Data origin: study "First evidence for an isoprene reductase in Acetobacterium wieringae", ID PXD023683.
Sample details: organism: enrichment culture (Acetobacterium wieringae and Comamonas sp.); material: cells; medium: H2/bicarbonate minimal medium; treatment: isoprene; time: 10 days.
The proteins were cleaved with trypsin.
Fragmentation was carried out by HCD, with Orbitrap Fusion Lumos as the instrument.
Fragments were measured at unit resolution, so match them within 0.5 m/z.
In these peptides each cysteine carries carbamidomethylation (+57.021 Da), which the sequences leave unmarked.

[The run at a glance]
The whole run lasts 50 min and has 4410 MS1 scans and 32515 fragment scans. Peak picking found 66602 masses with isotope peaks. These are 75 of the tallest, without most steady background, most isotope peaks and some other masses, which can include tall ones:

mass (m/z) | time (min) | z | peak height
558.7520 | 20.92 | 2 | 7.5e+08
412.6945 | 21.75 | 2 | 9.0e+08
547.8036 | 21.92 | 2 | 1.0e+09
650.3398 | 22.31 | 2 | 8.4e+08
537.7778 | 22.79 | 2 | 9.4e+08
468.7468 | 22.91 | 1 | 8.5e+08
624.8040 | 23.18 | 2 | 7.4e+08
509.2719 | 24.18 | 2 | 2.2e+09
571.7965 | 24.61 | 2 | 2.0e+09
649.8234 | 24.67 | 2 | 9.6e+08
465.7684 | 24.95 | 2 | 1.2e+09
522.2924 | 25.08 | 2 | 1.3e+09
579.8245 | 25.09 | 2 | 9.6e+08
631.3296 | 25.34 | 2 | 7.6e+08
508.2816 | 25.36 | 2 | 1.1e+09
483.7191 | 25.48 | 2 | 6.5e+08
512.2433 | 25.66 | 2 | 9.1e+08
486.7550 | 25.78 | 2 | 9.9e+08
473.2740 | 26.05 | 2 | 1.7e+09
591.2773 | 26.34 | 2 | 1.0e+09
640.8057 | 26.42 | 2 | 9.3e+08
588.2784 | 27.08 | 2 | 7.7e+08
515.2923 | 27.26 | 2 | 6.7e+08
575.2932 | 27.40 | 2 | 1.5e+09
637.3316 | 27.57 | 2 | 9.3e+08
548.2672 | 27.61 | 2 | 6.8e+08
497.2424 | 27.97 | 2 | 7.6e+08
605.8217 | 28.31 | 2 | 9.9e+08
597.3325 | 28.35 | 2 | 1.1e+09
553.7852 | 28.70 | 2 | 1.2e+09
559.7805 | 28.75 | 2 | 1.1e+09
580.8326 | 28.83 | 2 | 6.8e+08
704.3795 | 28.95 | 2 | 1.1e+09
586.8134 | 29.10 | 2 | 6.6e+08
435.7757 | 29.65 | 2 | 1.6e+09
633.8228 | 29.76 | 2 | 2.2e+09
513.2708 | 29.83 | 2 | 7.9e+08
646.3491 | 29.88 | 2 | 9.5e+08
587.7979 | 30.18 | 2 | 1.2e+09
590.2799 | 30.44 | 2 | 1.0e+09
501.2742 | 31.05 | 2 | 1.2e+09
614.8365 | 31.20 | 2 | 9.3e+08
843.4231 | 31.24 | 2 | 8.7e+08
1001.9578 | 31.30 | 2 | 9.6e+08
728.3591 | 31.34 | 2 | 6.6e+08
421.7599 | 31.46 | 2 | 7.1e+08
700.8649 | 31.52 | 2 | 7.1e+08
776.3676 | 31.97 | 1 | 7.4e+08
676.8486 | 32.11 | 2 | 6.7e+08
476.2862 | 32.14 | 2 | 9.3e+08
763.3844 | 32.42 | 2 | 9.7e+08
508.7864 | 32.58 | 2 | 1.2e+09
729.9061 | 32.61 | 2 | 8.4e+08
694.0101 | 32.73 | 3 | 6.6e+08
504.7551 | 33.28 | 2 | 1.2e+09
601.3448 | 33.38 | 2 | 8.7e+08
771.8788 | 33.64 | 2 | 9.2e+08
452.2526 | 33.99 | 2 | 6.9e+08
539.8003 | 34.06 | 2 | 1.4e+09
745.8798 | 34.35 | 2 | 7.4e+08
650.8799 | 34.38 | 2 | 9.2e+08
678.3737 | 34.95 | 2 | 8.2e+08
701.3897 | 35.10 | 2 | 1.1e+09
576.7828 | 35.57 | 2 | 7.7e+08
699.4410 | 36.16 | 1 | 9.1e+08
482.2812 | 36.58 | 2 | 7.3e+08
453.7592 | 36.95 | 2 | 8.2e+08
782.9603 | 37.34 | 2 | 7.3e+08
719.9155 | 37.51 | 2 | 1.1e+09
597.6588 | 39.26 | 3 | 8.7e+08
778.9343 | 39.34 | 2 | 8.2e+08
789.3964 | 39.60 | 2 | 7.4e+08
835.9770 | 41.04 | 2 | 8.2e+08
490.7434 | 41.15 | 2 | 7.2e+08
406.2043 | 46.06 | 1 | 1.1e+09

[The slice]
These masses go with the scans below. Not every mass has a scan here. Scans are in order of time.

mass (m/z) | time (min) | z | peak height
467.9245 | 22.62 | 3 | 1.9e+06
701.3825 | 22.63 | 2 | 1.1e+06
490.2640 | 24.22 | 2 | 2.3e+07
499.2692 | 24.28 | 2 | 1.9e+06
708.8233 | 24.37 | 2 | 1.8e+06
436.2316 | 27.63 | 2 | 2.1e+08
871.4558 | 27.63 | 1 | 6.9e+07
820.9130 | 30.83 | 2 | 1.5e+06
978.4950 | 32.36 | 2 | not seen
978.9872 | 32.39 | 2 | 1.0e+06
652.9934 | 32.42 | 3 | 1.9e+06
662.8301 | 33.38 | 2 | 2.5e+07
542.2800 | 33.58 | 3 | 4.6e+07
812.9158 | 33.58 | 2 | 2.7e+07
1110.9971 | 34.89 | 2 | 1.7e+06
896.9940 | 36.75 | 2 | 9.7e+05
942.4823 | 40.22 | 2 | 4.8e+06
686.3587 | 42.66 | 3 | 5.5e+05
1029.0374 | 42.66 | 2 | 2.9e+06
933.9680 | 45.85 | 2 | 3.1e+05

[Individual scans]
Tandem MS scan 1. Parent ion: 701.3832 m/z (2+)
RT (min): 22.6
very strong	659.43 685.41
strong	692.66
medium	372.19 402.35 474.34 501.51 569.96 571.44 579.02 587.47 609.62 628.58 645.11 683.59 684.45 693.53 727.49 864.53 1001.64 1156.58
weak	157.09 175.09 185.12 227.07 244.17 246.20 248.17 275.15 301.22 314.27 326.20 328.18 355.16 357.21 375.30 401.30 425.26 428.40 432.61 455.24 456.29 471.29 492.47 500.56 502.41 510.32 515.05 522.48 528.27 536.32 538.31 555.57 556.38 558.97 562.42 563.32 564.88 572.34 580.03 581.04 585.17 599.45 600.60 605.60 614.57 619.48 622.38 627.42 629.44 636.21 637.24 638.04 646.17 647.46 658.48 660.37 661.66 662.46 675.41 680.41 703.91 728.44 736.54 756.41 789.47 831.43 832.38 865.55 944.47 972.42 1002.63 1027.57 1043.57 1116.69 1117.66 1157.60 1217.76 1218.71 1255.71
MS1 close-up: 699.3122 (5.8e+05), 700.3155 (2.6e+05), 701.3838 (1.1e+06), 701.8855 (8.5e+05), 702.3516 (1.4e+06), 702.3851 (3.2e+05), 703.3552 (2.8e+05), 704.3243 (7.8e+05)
Annotation:
ion	m/z
y2 +VK	246.20
y3 +E	375.30
y4 +V	474.34
y5 +P	571.44
y6 +R	727.49
y7 +H	864.53
y8 +H	1001.64
y8(2+)	501.51
y9 +D	1116.69
y9(2+)	558.97
y10 +T	1217.76
y10(2+)	609.62
y11(2+) +A	645.11
b2 +IA	185.12
b5 +TDH	538.31
b6 +H	675.41
b7 +R	831.43
b10 +PVE	1156.58
b10(2+)	579.02
b11(2+) +V	628.58
a2	157.09
a5	510.32
p-H2O(2+)	692.66
y6 13C	728.44
b7 13C	832.38
y7 13C	865.55
y8 13C	1002.63
y9 13C	1117.66
b10 13C	1157.60
y10 13C	1218.71
Candidate: IATDHHRPVEVK
Probability correct: 99%

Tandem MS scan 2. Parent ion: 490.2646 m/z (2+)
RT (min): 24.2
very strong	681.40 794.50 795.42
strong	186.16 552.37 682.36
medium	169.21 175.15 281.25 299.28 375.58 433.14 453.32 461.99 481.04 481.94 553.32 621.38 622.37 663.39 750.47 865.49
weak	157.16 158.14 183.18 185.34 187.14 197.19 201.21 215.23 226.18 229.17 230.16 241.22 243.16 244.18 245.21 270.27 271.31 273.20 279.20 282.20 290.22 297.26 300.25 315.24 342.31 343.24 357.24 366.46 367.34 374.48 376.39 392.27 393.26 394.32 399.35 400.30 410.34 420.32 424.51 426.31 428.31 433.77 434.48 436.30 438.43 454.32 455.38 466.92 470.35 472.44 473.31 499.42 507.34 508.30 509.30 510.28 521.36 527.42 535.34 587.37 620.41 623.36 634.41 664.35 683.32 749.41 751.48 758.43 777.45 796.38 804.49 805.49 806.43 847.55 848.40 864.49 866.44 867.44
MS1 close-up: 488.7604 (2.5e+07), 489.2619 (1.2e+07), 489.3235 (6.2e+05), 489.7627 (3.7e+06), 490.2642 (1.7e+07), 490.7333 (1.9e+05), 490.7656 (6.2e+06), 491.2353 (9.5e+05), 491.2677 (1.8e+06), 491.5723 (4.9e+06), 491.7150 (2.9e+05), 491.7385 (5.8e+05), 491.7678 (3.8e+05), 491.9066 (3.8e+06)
Annotation:
ion	m/z
y1 +R	175.15
y3 +YD	453.32
y4 +V	552.37
y5 +E	681.40
y6 +I	794.50
b2 +GK	186.16
b3 +I	299.28
b4 +E	428.31
b5 +V	527.42
b7 +YD	805.49
y2-NH3	273.20
y3-NH3	436.30
y5-H2O	663.39
b2-NH3	169.21
b3-H2O	281.25
b5-H2O	509.30
y3 13C	454.32
b5-H2O 13C	510.28
y4 13C	553.32
y5 13C	682.36
y6 13C	795.42
Candidate: GKIEVYDR
Probability correct: 99%

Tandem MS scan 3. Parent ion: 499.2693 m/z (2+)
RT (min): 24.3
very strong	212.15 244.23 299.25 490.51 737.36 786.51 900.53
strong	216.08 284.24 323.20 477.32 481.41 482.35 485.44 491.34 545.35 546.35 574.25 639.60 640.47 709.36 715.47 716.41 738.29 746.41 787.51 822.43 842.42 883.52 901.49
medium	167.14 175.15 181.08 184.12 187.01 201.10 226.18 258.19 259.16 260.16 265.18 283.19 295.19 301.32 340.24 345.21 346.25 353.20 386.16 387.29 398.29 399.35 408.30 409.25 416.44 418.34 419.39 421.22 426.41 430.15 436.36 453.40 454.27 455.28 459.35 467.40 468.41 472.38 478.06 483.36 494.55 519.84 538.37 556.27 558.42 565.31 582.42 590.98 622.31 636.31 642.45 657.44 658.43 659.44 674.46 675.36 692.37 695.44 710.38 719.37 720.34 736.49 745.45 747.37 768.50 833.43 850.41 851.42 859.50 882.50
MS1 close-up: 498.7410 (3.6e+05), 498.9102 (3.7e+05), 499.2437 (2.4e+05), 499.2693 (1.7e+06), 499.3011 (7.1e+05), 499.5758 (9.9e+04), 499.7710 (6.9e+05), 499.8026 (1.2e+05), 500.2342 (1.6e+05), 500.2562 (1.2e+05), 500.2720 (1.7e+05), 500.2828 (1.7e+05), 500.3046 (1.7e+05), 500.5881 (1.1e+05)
Annotation:
ion	m/z
y2 +PK	244.23
y3 +T	345.21
y5 +EA	545.35
y6 +L	658.43
y7 +G	715.47
y8 +A	786.51
y9 +N	900.53
b2 +PN	212.15
b3 +A	283.19
b4 +G	340.24
b6 +LE	582.42
y2-H2O	226.18
y4-H2O	398.29
y8-H2O	768.50
y9-NH3	883.52
b3-H2O	265.18
b4-NH3	323.20
b6-NH3	565.31
b7-NH3	636.31
b8-NH3	737.36
b9-H2O	833.43
a2	184.12
p-H2O(2+)	490.51
y7 13C	716.41
b8-NH3 13C	738.29
y8 13C	787.51
y9 13C	901.49
Candidate: PNAGLEATPK
Probability correct: 99%

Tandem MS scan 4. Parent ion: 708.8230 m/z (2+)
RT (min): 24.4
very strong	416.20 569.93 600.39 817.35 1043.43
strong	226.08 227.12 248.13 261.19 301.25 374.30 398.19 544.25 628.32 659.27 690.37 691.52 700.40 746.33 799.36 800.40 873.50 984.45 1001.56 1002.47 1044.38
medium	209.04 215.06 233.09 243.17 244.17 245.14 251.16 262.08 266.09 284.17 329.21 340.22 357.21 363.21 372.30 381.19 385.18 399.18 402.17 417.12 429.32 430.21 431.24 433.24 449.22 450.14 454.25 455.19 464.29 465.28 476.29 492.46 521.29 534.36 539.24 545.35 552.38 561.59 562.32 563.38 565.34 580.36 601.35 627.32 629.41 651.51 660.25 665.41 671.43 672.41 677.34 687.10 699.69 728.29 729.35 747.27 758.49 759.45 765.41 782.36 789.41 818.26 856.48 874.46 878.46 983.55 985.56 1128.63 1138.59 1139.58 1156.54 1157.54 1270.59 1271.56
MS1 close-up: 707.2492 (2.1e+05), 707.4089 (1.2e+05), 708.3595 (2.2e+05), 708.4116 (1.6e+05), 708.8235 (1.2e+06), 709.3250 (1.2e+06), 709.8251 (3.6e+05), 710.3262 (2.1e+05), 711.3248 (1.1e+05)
Annotation:
ion	m/z
y2 +NK	261.19
y3 +L	374.30
y5 +PE	600.39
y6 +A	671.43
y7 +S	758.49
y8 +D	873.50
y9 +Q	1001.56
y10 +H	1138.59
y10(2+)	569.93
y11(2+) +Y	651.51
b3 +DYH	416.20
b4 +Q	544.25
b5 +D	659.27
b6 +S	746.33
b7 +A	817.35
b9 +PE	1043.43
b10 +L	1156.54
b11 +N	1270.59
y2-H2O	243.17
y2-NH3	244.17
y3-NH3	357.21
y8-NH3	856.48
y9-H2O	983.55
y9-NH3	984.45
b3-H2O	398.19
b6-H2O	728.29
b7-H2O	799.36
a2	251.16
a10	1128.63
b3 13C	417.12
b4 13C	545.35
y5 13C	601.35
b5 13C	660.25
y6 13C	672.41
b6 13C	747.27
y7 13C	759.45
b7-H2O 13C	800.40
b7 13C	818.26
y8 13C	874.46
y9-NH3 13C	985.56
y9 13C	1002.47
b9 13C	1044.38
y10 13C	1139.58
b10 13C	1157.54
Candidate: DYHQDSAPELNK
Probability correct: 99%

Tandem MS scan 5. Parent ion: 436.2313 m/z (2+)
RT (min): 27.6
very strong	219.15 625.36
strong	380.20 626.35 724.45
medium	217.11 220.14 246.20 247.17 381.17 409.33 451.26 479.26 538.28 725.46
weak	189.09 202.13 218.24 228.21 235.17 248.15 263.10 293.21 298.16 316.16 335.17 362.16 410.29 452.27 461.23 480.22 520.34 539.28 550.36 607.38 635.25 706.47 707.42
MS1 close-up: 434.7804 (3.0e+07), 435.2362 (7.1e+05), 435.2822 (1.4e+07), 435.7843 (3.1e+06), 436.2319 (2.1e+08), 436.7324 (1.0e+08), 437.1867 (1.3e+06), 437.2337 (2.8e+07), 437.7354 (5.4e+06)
Annotation:
ion	m/z
y2 +VK	246.20
y3 +Y	409.33
y4 +E	538.28
y5 +S	625.36
y6 +V	724.45
b2 +FV	247.17
y2-H2O	228.21
y6-H2O	706.47
b3-H2O	316.16
a2	219.15
y3 13C	410.29
y4 13C	539.28
Candidate: FVSEYVK
Probability correct: 99%

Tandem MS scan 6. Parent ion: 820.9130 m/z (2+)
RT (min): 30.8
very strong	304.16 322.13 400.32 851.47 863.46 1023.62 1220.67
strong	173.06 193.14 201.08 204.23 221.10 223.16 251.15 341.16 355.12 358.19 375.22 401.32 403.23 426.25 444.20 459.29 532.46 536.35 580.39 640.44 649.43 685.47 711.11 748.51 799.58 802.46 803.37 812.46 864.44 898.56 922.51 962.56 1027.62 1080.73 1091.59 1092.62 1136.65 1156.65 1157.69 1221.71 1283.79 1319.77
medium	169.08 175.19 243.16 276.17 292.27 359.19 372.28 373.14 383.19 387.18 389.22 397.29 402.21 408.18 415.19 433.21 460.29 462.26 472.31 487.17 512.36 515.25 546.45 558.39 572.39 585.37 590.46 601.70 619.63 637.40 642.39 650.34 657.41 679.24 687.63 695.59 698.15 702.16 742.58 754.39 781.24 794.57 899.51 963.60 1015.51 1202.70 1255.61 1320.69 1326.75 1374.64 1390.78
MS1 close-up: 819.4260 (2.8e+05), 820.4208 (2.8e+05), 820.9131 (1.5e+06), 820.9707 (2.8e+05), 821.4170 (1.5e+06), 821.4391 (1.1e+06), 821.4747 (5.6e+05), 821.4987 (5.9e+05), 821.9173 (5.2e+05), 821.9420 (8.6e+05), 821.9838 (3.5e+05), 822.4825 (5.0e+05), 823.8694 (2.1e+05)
Annotation:
ion	m/z
y3 +NKK	389.22
y4 +M[Oxidation]	536.35
y5 +L	649.43
y6 +V	748.51
y7 +D	863.46
y8 +V	962.56
y9 +E	1091.59
y9(2+)	546.45
y10 +E	1220.67
y11 +V	1319.77
y12(2+) +T	711.11
b2 +GY	221.10
b3 +T	322.13
b6 +VEE	679.24
y3-NH3	372.28
b3-H2O	304.16
b4-H2O	403.23
a2	193.14
y5 13C	650.34
y7 13C	864.44
y8 13C	963.60
y9 13C	1092.62
y10 13C	1221.71
y11 13C	1320.69
Candidate: GYTVEEVDVLM[Oxidation]NKK
Probability correct: 99%

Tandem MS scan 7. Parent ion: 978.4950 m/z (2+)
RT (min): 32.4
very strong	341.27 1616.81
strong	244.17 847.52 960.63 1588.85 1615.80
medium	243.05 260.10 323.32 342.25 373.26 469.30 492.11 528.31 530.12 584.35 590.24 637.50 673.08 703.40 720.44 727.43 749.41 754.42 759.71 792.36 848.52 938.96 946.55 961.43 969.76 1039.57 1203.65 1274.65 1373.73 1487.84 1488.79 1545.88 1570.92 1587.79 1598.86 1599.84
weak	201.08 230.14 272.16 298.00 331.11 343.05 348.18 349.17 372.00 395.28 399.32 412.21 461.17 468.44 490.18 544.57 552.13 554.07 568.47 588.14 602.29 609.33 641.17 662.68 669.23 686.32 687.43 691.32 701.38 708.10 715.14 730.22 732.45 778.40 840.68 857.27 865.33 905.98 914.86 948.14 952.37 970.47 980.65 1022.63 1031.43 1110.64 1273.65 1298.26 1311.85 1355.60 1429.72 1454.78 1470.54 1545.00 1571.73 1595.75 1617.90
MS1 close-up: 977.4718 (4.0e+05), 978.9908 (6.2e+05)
Annotation:
ion	m/z
y2 +PK	244.17
y3 +P	341.27
y4 +A	412.21
y5 +G	469.30
y6 +D	584.35
y8 +AV	754.42
b3 +RLE	399.32
b4 +E	528.31
b6 +GF	732.45
b7 +D	847.52
b8 +I	960.63
b12	1273.65
b12(2+)	637.50
b14 +VD	1487.84
b16 +GA	1615.80
y3-H2O	323.32
y4-NH3	395.28
b16-NH3	1598.86
a16	1587.79
p-H2O(2+)	969.76
b7 13C	848.52
b8 13C	961.43
b14 13C	1488.79
b16-NH3 13C	1599.84
Candidate: RLEEGFDIAGNAVDGAPPK
Probability correct: 99%

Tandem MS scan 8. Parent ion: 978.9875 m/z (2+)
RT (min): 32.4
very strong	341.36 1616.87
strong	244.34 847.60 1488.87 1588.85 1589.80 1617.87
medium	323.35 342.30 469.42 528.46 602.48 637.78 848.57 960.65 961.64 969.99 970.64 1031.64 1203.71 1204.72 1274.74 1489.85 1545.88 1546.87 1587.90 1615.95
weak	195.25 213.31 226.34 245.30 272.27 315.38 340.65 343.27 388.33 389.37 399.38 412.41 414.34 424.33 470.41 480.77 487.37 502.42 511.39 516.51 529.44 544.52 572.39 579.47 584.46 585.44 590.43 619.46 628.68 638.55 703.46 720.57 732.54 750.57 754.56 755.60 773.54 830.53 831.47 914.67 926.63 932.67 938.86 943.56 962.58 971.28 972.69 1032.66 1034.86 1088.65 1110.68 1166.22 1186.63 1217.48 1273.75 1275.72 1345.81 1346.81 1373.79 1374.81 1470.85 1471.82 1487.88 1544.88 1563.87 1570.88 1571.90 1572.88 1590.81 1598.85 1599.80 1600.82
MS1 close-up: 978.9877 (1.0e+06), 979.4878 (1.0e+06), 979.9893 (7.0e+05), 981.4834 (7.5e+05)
Relative to scan 7, the neutral mass is about 0.98 Da heavier. The peaks in common include that scan's b7, b8, y2, y3, y4, y5, y6 and y8.
Annotation:
ion	m/z
y2 +PK	244.34
y3 +P	341.36
y4 +A	412.41
y5 +G	469.42
y6 +D	584.46
y8 +AV	754.56
y10 +GN[Deamidated]	926.63
y12 +IA	1110.68
b3 +RLE	399.38
b4 +E	528.46
b5 +G	585.44
b6 +F	732.54
b7 +D	847.60
b8 +I	960.65
b9 +A	1031.64
b10 +G	1088.65
b11 +N[Deamidated]	1203.71
b11(2+)	602.48
b12 +A	1274.74
b13 +V	1373.79
b14 +D	1488.87
b15 +G	1545.88
b16 +A	1616.87
y2-H2O	226.34
y3-H2O	323.35
b4-NH3	511.39
b7-NH3	830.53
b8-NH3	943.56
b14-H2O	1470.85
b14-NH3	1471.82
b16-H2O	1598.85
b16-NH3	1599.80
a13	1345.81
a16	1588.85
y5 13C	470.41
b4 13C	529.44
y8 13C	755.60
b7-NH3 13C	831.47
b7 13C	848.57
b8 13C	961.64
b9 13C	1032.66
b11 13C	1204.72
b12 13C	1275.72
b13 13C	1374.81
b14 13C	1489.85
b15 13C	1546.87
b16-NH3 13C	1600.82
b16 13C	1617.87
Candidate: RLEEGFDIAGN[Deamidated]AVDGAPPK
Probability correct: 99%

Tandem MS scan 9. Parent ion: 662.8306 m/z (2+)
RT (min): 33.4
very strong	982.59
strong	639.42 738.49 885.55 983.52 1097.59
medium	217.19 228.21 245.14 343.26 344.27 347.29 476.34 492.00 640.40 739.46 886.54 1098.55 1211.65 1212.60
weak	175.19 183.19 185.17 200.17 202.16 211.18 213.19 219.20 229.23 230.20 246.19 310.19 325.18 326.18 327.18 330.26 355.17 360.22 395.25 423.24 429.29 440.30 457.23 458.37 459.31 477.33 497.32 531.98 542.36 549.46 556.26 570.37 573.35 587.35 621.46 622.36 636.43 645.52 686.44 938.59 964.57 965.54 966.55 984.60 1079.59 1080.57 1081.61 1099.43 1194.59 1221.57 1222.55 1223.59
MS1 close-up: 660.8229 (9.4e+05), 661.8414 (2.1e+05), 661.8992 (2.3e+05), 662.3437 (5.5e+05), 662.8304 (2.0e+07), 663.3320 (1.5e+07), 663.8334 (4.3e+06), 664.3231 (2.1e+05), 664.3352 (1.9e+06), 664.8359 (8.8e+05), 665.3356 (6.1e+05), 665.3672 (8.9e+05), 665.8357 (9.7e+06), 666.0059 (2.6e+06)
Annotation:
ion	m/z
y1 +R	175.19
y2 +A	246.19
y3 +T	347.29
y4 +E	476.34
y5 +Y	639.42
y6 +V	738.49
y7 +F	885.55
y8 +P	982.59
y8(2+)	492.00
y9 +D	1097.59
y10 +N	1211.65
b2 +IN	228.21
b3 +D	343.26
b5 +PF	587.35
b6 +V	686.44
y4-NH3	459.31
y5-NH3	622.36
y8-NH3	965.54
y10-NH3	1194.59
b2-NH3	211.18
b3-NH3	326.18
b4-NH3	423.24
a2	200.17
y4 13C	477.33
y5 13C	640.40
y6 13C	739.46
y7 13C	886.54
y8-NH3 13C	966.55
y8 13C	983.52
y9 13C	1098.55
y10 13C	1212.60
Candidate: INDPFVYETAR
Probability correct: 99%

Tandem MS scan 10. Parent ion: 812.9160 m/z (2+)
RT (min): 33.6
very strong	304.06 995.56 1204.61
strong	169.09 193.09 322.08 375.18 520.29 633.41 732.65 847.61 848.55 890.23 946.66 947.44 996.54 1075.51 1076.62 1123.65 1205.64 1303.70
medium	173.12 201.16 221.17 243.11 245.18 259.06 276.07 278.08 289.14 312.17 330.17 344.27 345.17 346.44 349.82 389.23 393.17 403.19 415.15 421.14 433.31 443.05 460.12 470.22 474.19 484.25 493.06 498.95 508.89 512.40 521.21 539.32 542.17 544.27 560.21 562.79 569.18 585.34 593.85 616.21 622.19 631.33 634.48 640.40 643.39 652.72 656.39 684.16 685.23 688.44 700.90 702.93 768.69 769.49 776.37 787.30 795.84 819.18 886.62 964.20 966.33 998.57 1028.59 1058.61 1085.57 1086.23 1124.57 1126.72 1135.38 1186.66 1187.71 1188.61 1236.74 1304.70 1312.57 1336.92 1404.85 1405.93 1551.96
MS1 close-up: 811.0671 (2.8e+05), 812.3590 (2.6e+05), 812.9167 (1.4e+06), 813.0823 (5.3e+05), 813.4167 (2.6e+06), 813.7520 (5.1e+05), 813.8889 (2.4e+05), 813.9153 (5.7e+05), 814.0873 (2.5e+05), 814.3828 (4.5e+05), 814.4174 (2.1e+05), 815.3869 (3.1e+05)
Against scan 6, this peptide measures about 15.99 Da lighter. Shared peaks include that scan's b2, b3 and y3. Moved by the same mass: scan 6's y4 to 520.29, y5 to 633.41, y7 to 847.61, y8 to 946.66, y9 to 1075.51.
Annotation:
ion	m/z
y3 +NKK	389.23
y4 +M	520.29
y5 +L	633.41
y7 +DV	847.61
y8 +V	946.66
y9 +E	1075.51
y10 +E	1204.61
y11 +V	1303.70
y12 +T	1404.85
y12(2+)	702.93
b2 +GY	221.17
b3 +T	322.08
b4 +V	421.14
b11	1236.74
y9-NH3	1058.61
y10-H2O	1186.66
b3-H2O	304.06
b4-H2O	403.19
a2	193.09
a4	393.17
y4 13C	521.21
y5 13C	634.48
y7 13C	848.55
y9 13C	1076.62
y10-H2O 13C	1187.71
y10 13C	1205.64
y11 13C	1304.70
Candidate: GYTVEEVDVLMNKK
Probability correct: 99%

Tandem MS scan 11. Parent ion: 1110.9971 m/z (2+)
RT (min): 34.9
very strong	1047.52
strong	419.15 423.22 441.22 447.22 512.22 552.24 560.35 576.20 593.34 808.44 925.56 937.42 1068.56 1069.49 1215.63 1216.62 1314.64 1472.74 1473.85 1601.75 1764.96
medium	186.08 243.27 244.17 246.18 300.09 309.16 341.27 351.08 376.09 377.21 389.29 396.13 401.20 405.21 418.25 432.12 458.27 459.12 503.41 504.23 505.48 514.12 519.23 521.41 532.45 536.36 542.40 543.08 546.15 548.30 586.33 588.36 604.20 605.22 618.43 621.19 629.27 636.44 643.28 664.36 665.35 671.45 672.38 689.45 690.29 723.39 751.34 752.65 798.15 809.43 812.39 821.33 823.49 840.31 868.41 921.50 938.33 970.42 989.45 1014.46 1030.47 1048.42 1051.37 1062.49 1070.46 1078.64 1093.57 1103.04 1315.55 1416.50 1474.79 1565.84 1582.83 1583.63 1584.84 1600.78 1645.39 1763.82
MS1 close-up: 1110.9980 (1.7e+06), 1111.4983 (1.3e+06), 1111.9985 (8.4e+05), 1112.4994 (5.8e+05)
Annotation:
ion	m/z
y2 +VK	246.18
y4 +QF	521.41
y5 +D	636.44
y6 +D	751.34
y7 +G	808.44
y8 +E	937.42
y9 +M	1068.56
y10 +F	1215.63
y11 +V	1314.64
y13 +GT	1472.74
y14 +Q	1600.78
y15 +Y	1763.82
b5	458.27
b6 +Y	621.19
y4-H2O	503.41
y5-H2O	618.43
y9-NH3	1051.37
b5-NH3	441.22
b6-NH3	604.20
b10-NH3	989.45
a6	593.34
y7 13C	809.43
y8 13C	938.33
y10 13C	1216.62
y11 13C	1315.55
y13 13C	1473.85
y15 13C	1764.96
Candidate: GSANQYQGTVFMEGDDQFVK
Probability correct: 99%

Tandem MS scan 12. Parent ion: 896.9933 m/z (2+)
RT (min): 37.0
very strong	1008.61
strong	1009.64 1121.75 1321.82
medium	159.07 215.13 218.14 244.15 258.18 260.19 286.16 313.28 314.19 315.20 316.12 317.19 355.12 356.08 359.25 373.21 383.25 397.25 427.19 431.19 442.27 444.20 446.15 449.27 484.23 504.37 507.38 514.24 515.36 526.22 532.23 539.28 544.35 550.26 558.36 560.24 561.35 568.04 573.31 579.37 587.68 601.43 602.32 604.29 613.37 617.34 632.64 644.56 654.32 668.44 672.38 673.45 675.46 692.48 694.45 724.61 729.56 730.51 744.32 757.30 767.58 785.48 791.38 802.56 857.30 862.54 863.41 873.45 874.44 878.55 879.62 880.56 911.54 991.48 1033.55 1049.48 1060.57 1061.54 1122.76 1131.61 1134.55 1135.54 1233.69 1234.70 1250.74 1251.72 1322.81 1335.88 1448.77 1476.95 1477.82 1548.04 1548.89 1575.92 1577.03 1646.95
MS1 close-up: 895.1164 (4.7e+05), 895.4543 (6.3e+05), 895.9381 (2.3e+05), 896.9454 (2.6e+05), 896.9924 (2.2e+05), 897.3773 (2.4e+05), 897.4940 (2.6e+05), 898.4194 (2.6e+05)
Annotation:
ion	m/z
y2 +AQ	218.14
y8	911.54
y9 +P	1008.61
y10 +L	1121.75
y10(2+)	561.35
y11 +E	1250.74
y12 +A	1321.82
b3 +GVS	244.15
b4 +D	359.25
b7 +LAE	672.38
b8 +L	785.48
b14	1476.95
b15 +V	1575.92
b16 +A	1646.95
y11-NH3	1233.69
b7-H2O	654.32
a6	515.36
a13	1335.88
y9 13C	1009.64
y10 13C	1122.76
y11-NH3 13C	1234.70
y11 13C	1251.72
y12 13C	1322.81
b14 13C	1477.82
b15 13C	1577.03
Candidate: GVSDLAELPPREVLVAQ
Probability correct: 99%

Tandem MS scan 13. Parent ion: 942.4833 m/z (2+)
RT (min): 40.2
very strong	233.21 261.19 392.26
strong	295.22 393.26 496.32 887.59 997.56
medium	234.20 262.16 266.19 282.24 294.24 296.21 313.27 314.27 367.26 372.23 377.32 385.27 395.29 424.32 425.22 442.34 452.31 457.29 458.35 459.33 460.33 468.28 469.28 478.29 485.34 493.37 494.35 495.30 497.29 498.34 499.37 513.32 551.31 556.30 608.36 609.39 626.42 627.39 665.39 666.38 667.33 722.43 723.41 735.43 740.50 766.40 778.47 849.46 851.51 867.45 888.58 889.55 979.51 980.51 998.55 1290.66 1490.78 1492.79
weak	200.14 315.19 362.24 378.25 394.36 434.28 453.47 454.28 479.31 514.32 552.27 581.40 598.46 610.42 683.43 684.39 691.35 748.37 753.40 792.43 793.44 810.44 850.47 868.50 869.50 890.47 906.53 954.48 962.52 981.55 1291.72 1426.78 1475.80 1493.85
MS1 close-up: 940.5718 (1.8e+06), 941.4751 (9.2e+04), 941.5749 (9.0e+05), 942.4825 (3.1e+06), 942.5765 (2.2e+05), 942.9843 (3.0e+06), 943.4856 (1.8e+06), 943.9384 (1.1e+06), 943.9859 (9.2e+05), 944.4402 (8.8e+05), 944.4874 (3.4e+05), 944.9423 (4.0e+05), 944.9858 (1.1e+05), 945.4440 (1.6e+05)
Annotation:
ion	m/z
y2 +YI	295.22
y3 +P	392.26
y4 +T	493.37
y8	887.59
b2 +QA	200.14
b3 +L	313.27
b4 +E	442.34
b5 +A	513.32
b6 +L	626.42
b7 +G	683.43
b8 +G	740.50
b10 +PC	997.56
b13 +PPV	1290.66
b15 +TT	1492.79
b4-H2O	424.32
b4-NH3	425.22
b5-H2O	495.30
b5-NH3	496.32
b6-H2O	608.36
b7-H2O	665.39
b8-H2O	722.43
b8-NH3	723.41
b10-H2O	979.51
b10-NH3	980.51
b15-NH3	1475.80
a5	485.34
a6	598.46
y3 13C	393.26
y4 13C	494.35
b5-NH3 13C	497.29
b5 13C	514.32
y8 13C	888.58
b10-NH3 13C	981.55
b10 13C	998.55
b13 13C	1291.72
b15 13C	1493.85
Candidate: QALEALGGPCPPVTTPYI
Probability correct: 99%

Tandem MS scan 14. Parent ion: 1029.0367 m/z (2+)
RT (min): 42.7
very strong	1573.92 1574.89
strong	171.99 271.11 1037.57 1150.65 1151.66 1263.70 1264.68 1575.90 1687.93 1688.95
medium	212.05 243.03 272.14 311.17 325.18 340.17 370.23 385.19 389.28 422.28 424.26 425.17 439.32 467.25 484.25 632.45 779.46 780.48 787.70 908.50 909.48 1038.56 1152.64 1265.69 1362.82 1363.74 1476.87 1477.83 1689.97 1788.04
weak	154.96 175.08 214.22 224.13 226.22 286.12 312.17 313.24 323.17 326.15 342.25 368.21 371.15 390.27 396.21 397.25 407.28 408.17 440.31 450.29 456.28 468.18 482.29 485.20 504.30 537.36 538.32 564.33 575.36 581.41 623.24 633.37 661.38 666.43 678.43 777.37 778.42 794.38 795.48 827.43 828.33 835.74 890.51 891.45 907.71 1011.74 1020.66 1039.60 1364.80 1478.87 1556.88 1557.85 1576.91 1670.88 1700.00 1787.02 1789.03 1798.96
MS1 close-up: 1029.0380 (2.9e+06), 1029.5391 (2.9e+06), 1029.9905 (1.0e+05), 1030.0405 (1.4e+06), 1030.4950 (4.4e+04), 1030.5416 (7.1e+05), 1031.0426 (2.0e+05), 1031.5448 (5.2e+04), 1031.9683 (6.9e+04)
Annotation:
ion	m/z
y1 +R	175.08
y3 +TL	389.28
y4 +D	504.30
y5 +A	575.36
y6 +G	632.45
y7 +F	779.46
y8 +E	908.50
y9 +E	1037.57
y10 +I	1150.65
y11 +I	1263.70
y12 +V	1362.82
y13 +N	1476.87
y14 +P	1573.92
y15 +N	1687.93
y16 +V	1787.02
b2 +GN	171.99
b3 +V	271.11
b4 +V	370.23
b5 +N	484.25
b6 +P	581.41
b8 +NV	794.38
b9 +I	907.71
b10 +I	1020.66
y14-NH3	1556.88
y15-NH3	1670.88
b5-NH3	467.25
b6-NH3	564.33
b7-NH3	678.43
b8-NH3	777.37
a4	342.25
a5	456.28
y3 13C	390.27
b5-NH3 13C	468.18
b5 13C	485.20
y6 13C	633.37
y7 13C	780.48
y8 13C	909.48
y9 13C	1038.56
y10 13C	1151.66
y11 13C	1264.68
y12 13C	1363.74
y13 13C	1477.83
y14-NH3 13C	1557.85
y14 13C	1574.89
y15 13C	1688.95
y16 13C	1788.04
Candidate: GNVVNPNVIIEEFGADTLR
Probability correct: 99%

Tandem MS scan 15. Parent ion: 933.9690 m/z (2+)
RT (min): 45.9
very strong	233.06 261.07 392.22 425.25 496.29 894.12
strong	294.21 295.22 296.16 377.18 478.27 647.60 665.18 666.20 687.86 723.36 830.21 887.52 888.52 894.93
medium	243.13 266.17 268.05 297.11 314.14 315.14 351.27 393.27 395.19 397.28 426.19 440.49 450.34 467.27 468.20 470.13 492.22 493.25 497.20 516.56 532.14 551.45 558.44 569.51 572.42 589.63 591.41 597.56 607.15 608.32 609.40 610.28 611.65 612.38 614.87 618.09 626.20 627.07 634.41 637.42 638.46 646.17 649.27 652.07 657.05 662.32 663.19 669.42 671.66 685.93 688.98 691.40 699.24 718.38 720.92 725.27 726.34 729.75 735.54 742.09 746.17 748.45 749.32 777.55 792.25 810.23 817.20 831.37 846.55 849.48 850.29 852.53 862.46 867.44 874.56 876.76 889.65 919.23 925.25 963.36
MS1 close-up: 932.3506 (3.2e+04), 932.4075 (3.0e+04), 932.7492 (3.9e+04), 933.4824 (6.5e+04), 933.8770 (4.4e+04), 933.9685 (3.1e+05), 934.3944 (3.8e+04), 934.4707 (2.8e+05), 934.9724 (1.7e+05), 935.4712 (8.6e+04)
Relative to scan 13, this peptide measures about 17.03 Da lighter. Recurring here: that scan's y2, y3, y4 and y8. Moved by the same mass: scan 13's b3 to 296.16, b4 to 425.25, b5 to 496.29, b6 to 609.40, b8 to 723.36.
Annotation:
ion	m/z
y2 +YI	295.22
y3 +P	392.22
y4 +T	493.25
y8	887.52
b3 +[Gln->pyro-Glu]-QAL	296.16
b4 +E	425.25
b5 +A	496.29
b6 +L	609.40
b8 +GG	723.36
b5-H2O	478.27
b6-H2O	591.41
b7-NH3	649.27
y3 13C	393.27
b4 13C	426.19
b5 13C	497.20
y8 13C	888.52
Candidate: [Gln->pyro-Glu]-QALEALGGPCPPVTTPYI
Probability correct: 99%

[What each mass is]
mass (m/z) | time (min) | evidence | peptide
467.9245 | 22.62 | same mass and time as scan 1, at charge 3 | IATDHHRPVEVK
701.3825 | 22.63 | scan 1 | IATDHHRPVEVK
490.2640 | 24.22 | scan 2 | GKIEVYDR
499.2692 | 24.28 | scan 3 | PNAGLEATPK
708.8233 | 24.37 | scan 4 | DYHQDSAPELNK
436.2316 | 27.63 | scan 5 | FVSEYVK
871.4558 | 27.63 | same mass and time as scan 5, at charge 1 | FVSEYVK
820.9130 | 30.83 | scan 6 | GYTVEEVDVLM[Oxidation]NKK
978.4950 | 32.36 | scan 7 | RLEEGFDIAGNAVDGAPPK
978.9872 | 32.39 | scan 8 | RLEEGFDIAGN[Deamidated]AVDGAPPK
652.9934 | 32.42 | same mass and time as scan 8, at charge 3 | RLEEGFDIAGN[Deamidated]AVDGAPPK
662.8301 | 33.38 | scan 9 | INDPFVYETAR
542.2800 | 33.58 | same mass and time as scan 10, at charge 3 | GYTVEEVDVLMNKK
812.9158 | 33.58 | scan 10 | GYTVEEVDVLMNKK
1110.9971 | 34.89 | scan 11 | GSANQYQGTVFMEGDDQFVK
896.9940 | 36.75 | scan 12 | GVSDLAELPPREVLVAQ
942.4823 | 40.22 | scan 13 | QALEALGGPCPPVTTPYI
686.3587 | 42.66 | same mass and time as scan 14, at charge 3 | GNVVNPNVIIEEFGADTLR
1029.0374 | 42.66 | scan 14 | GNVVNPNVIIEEFGADTLR
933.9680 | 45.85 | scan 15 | [Gln->pyro-Glu]-QALEALGGPCPPVTTPYI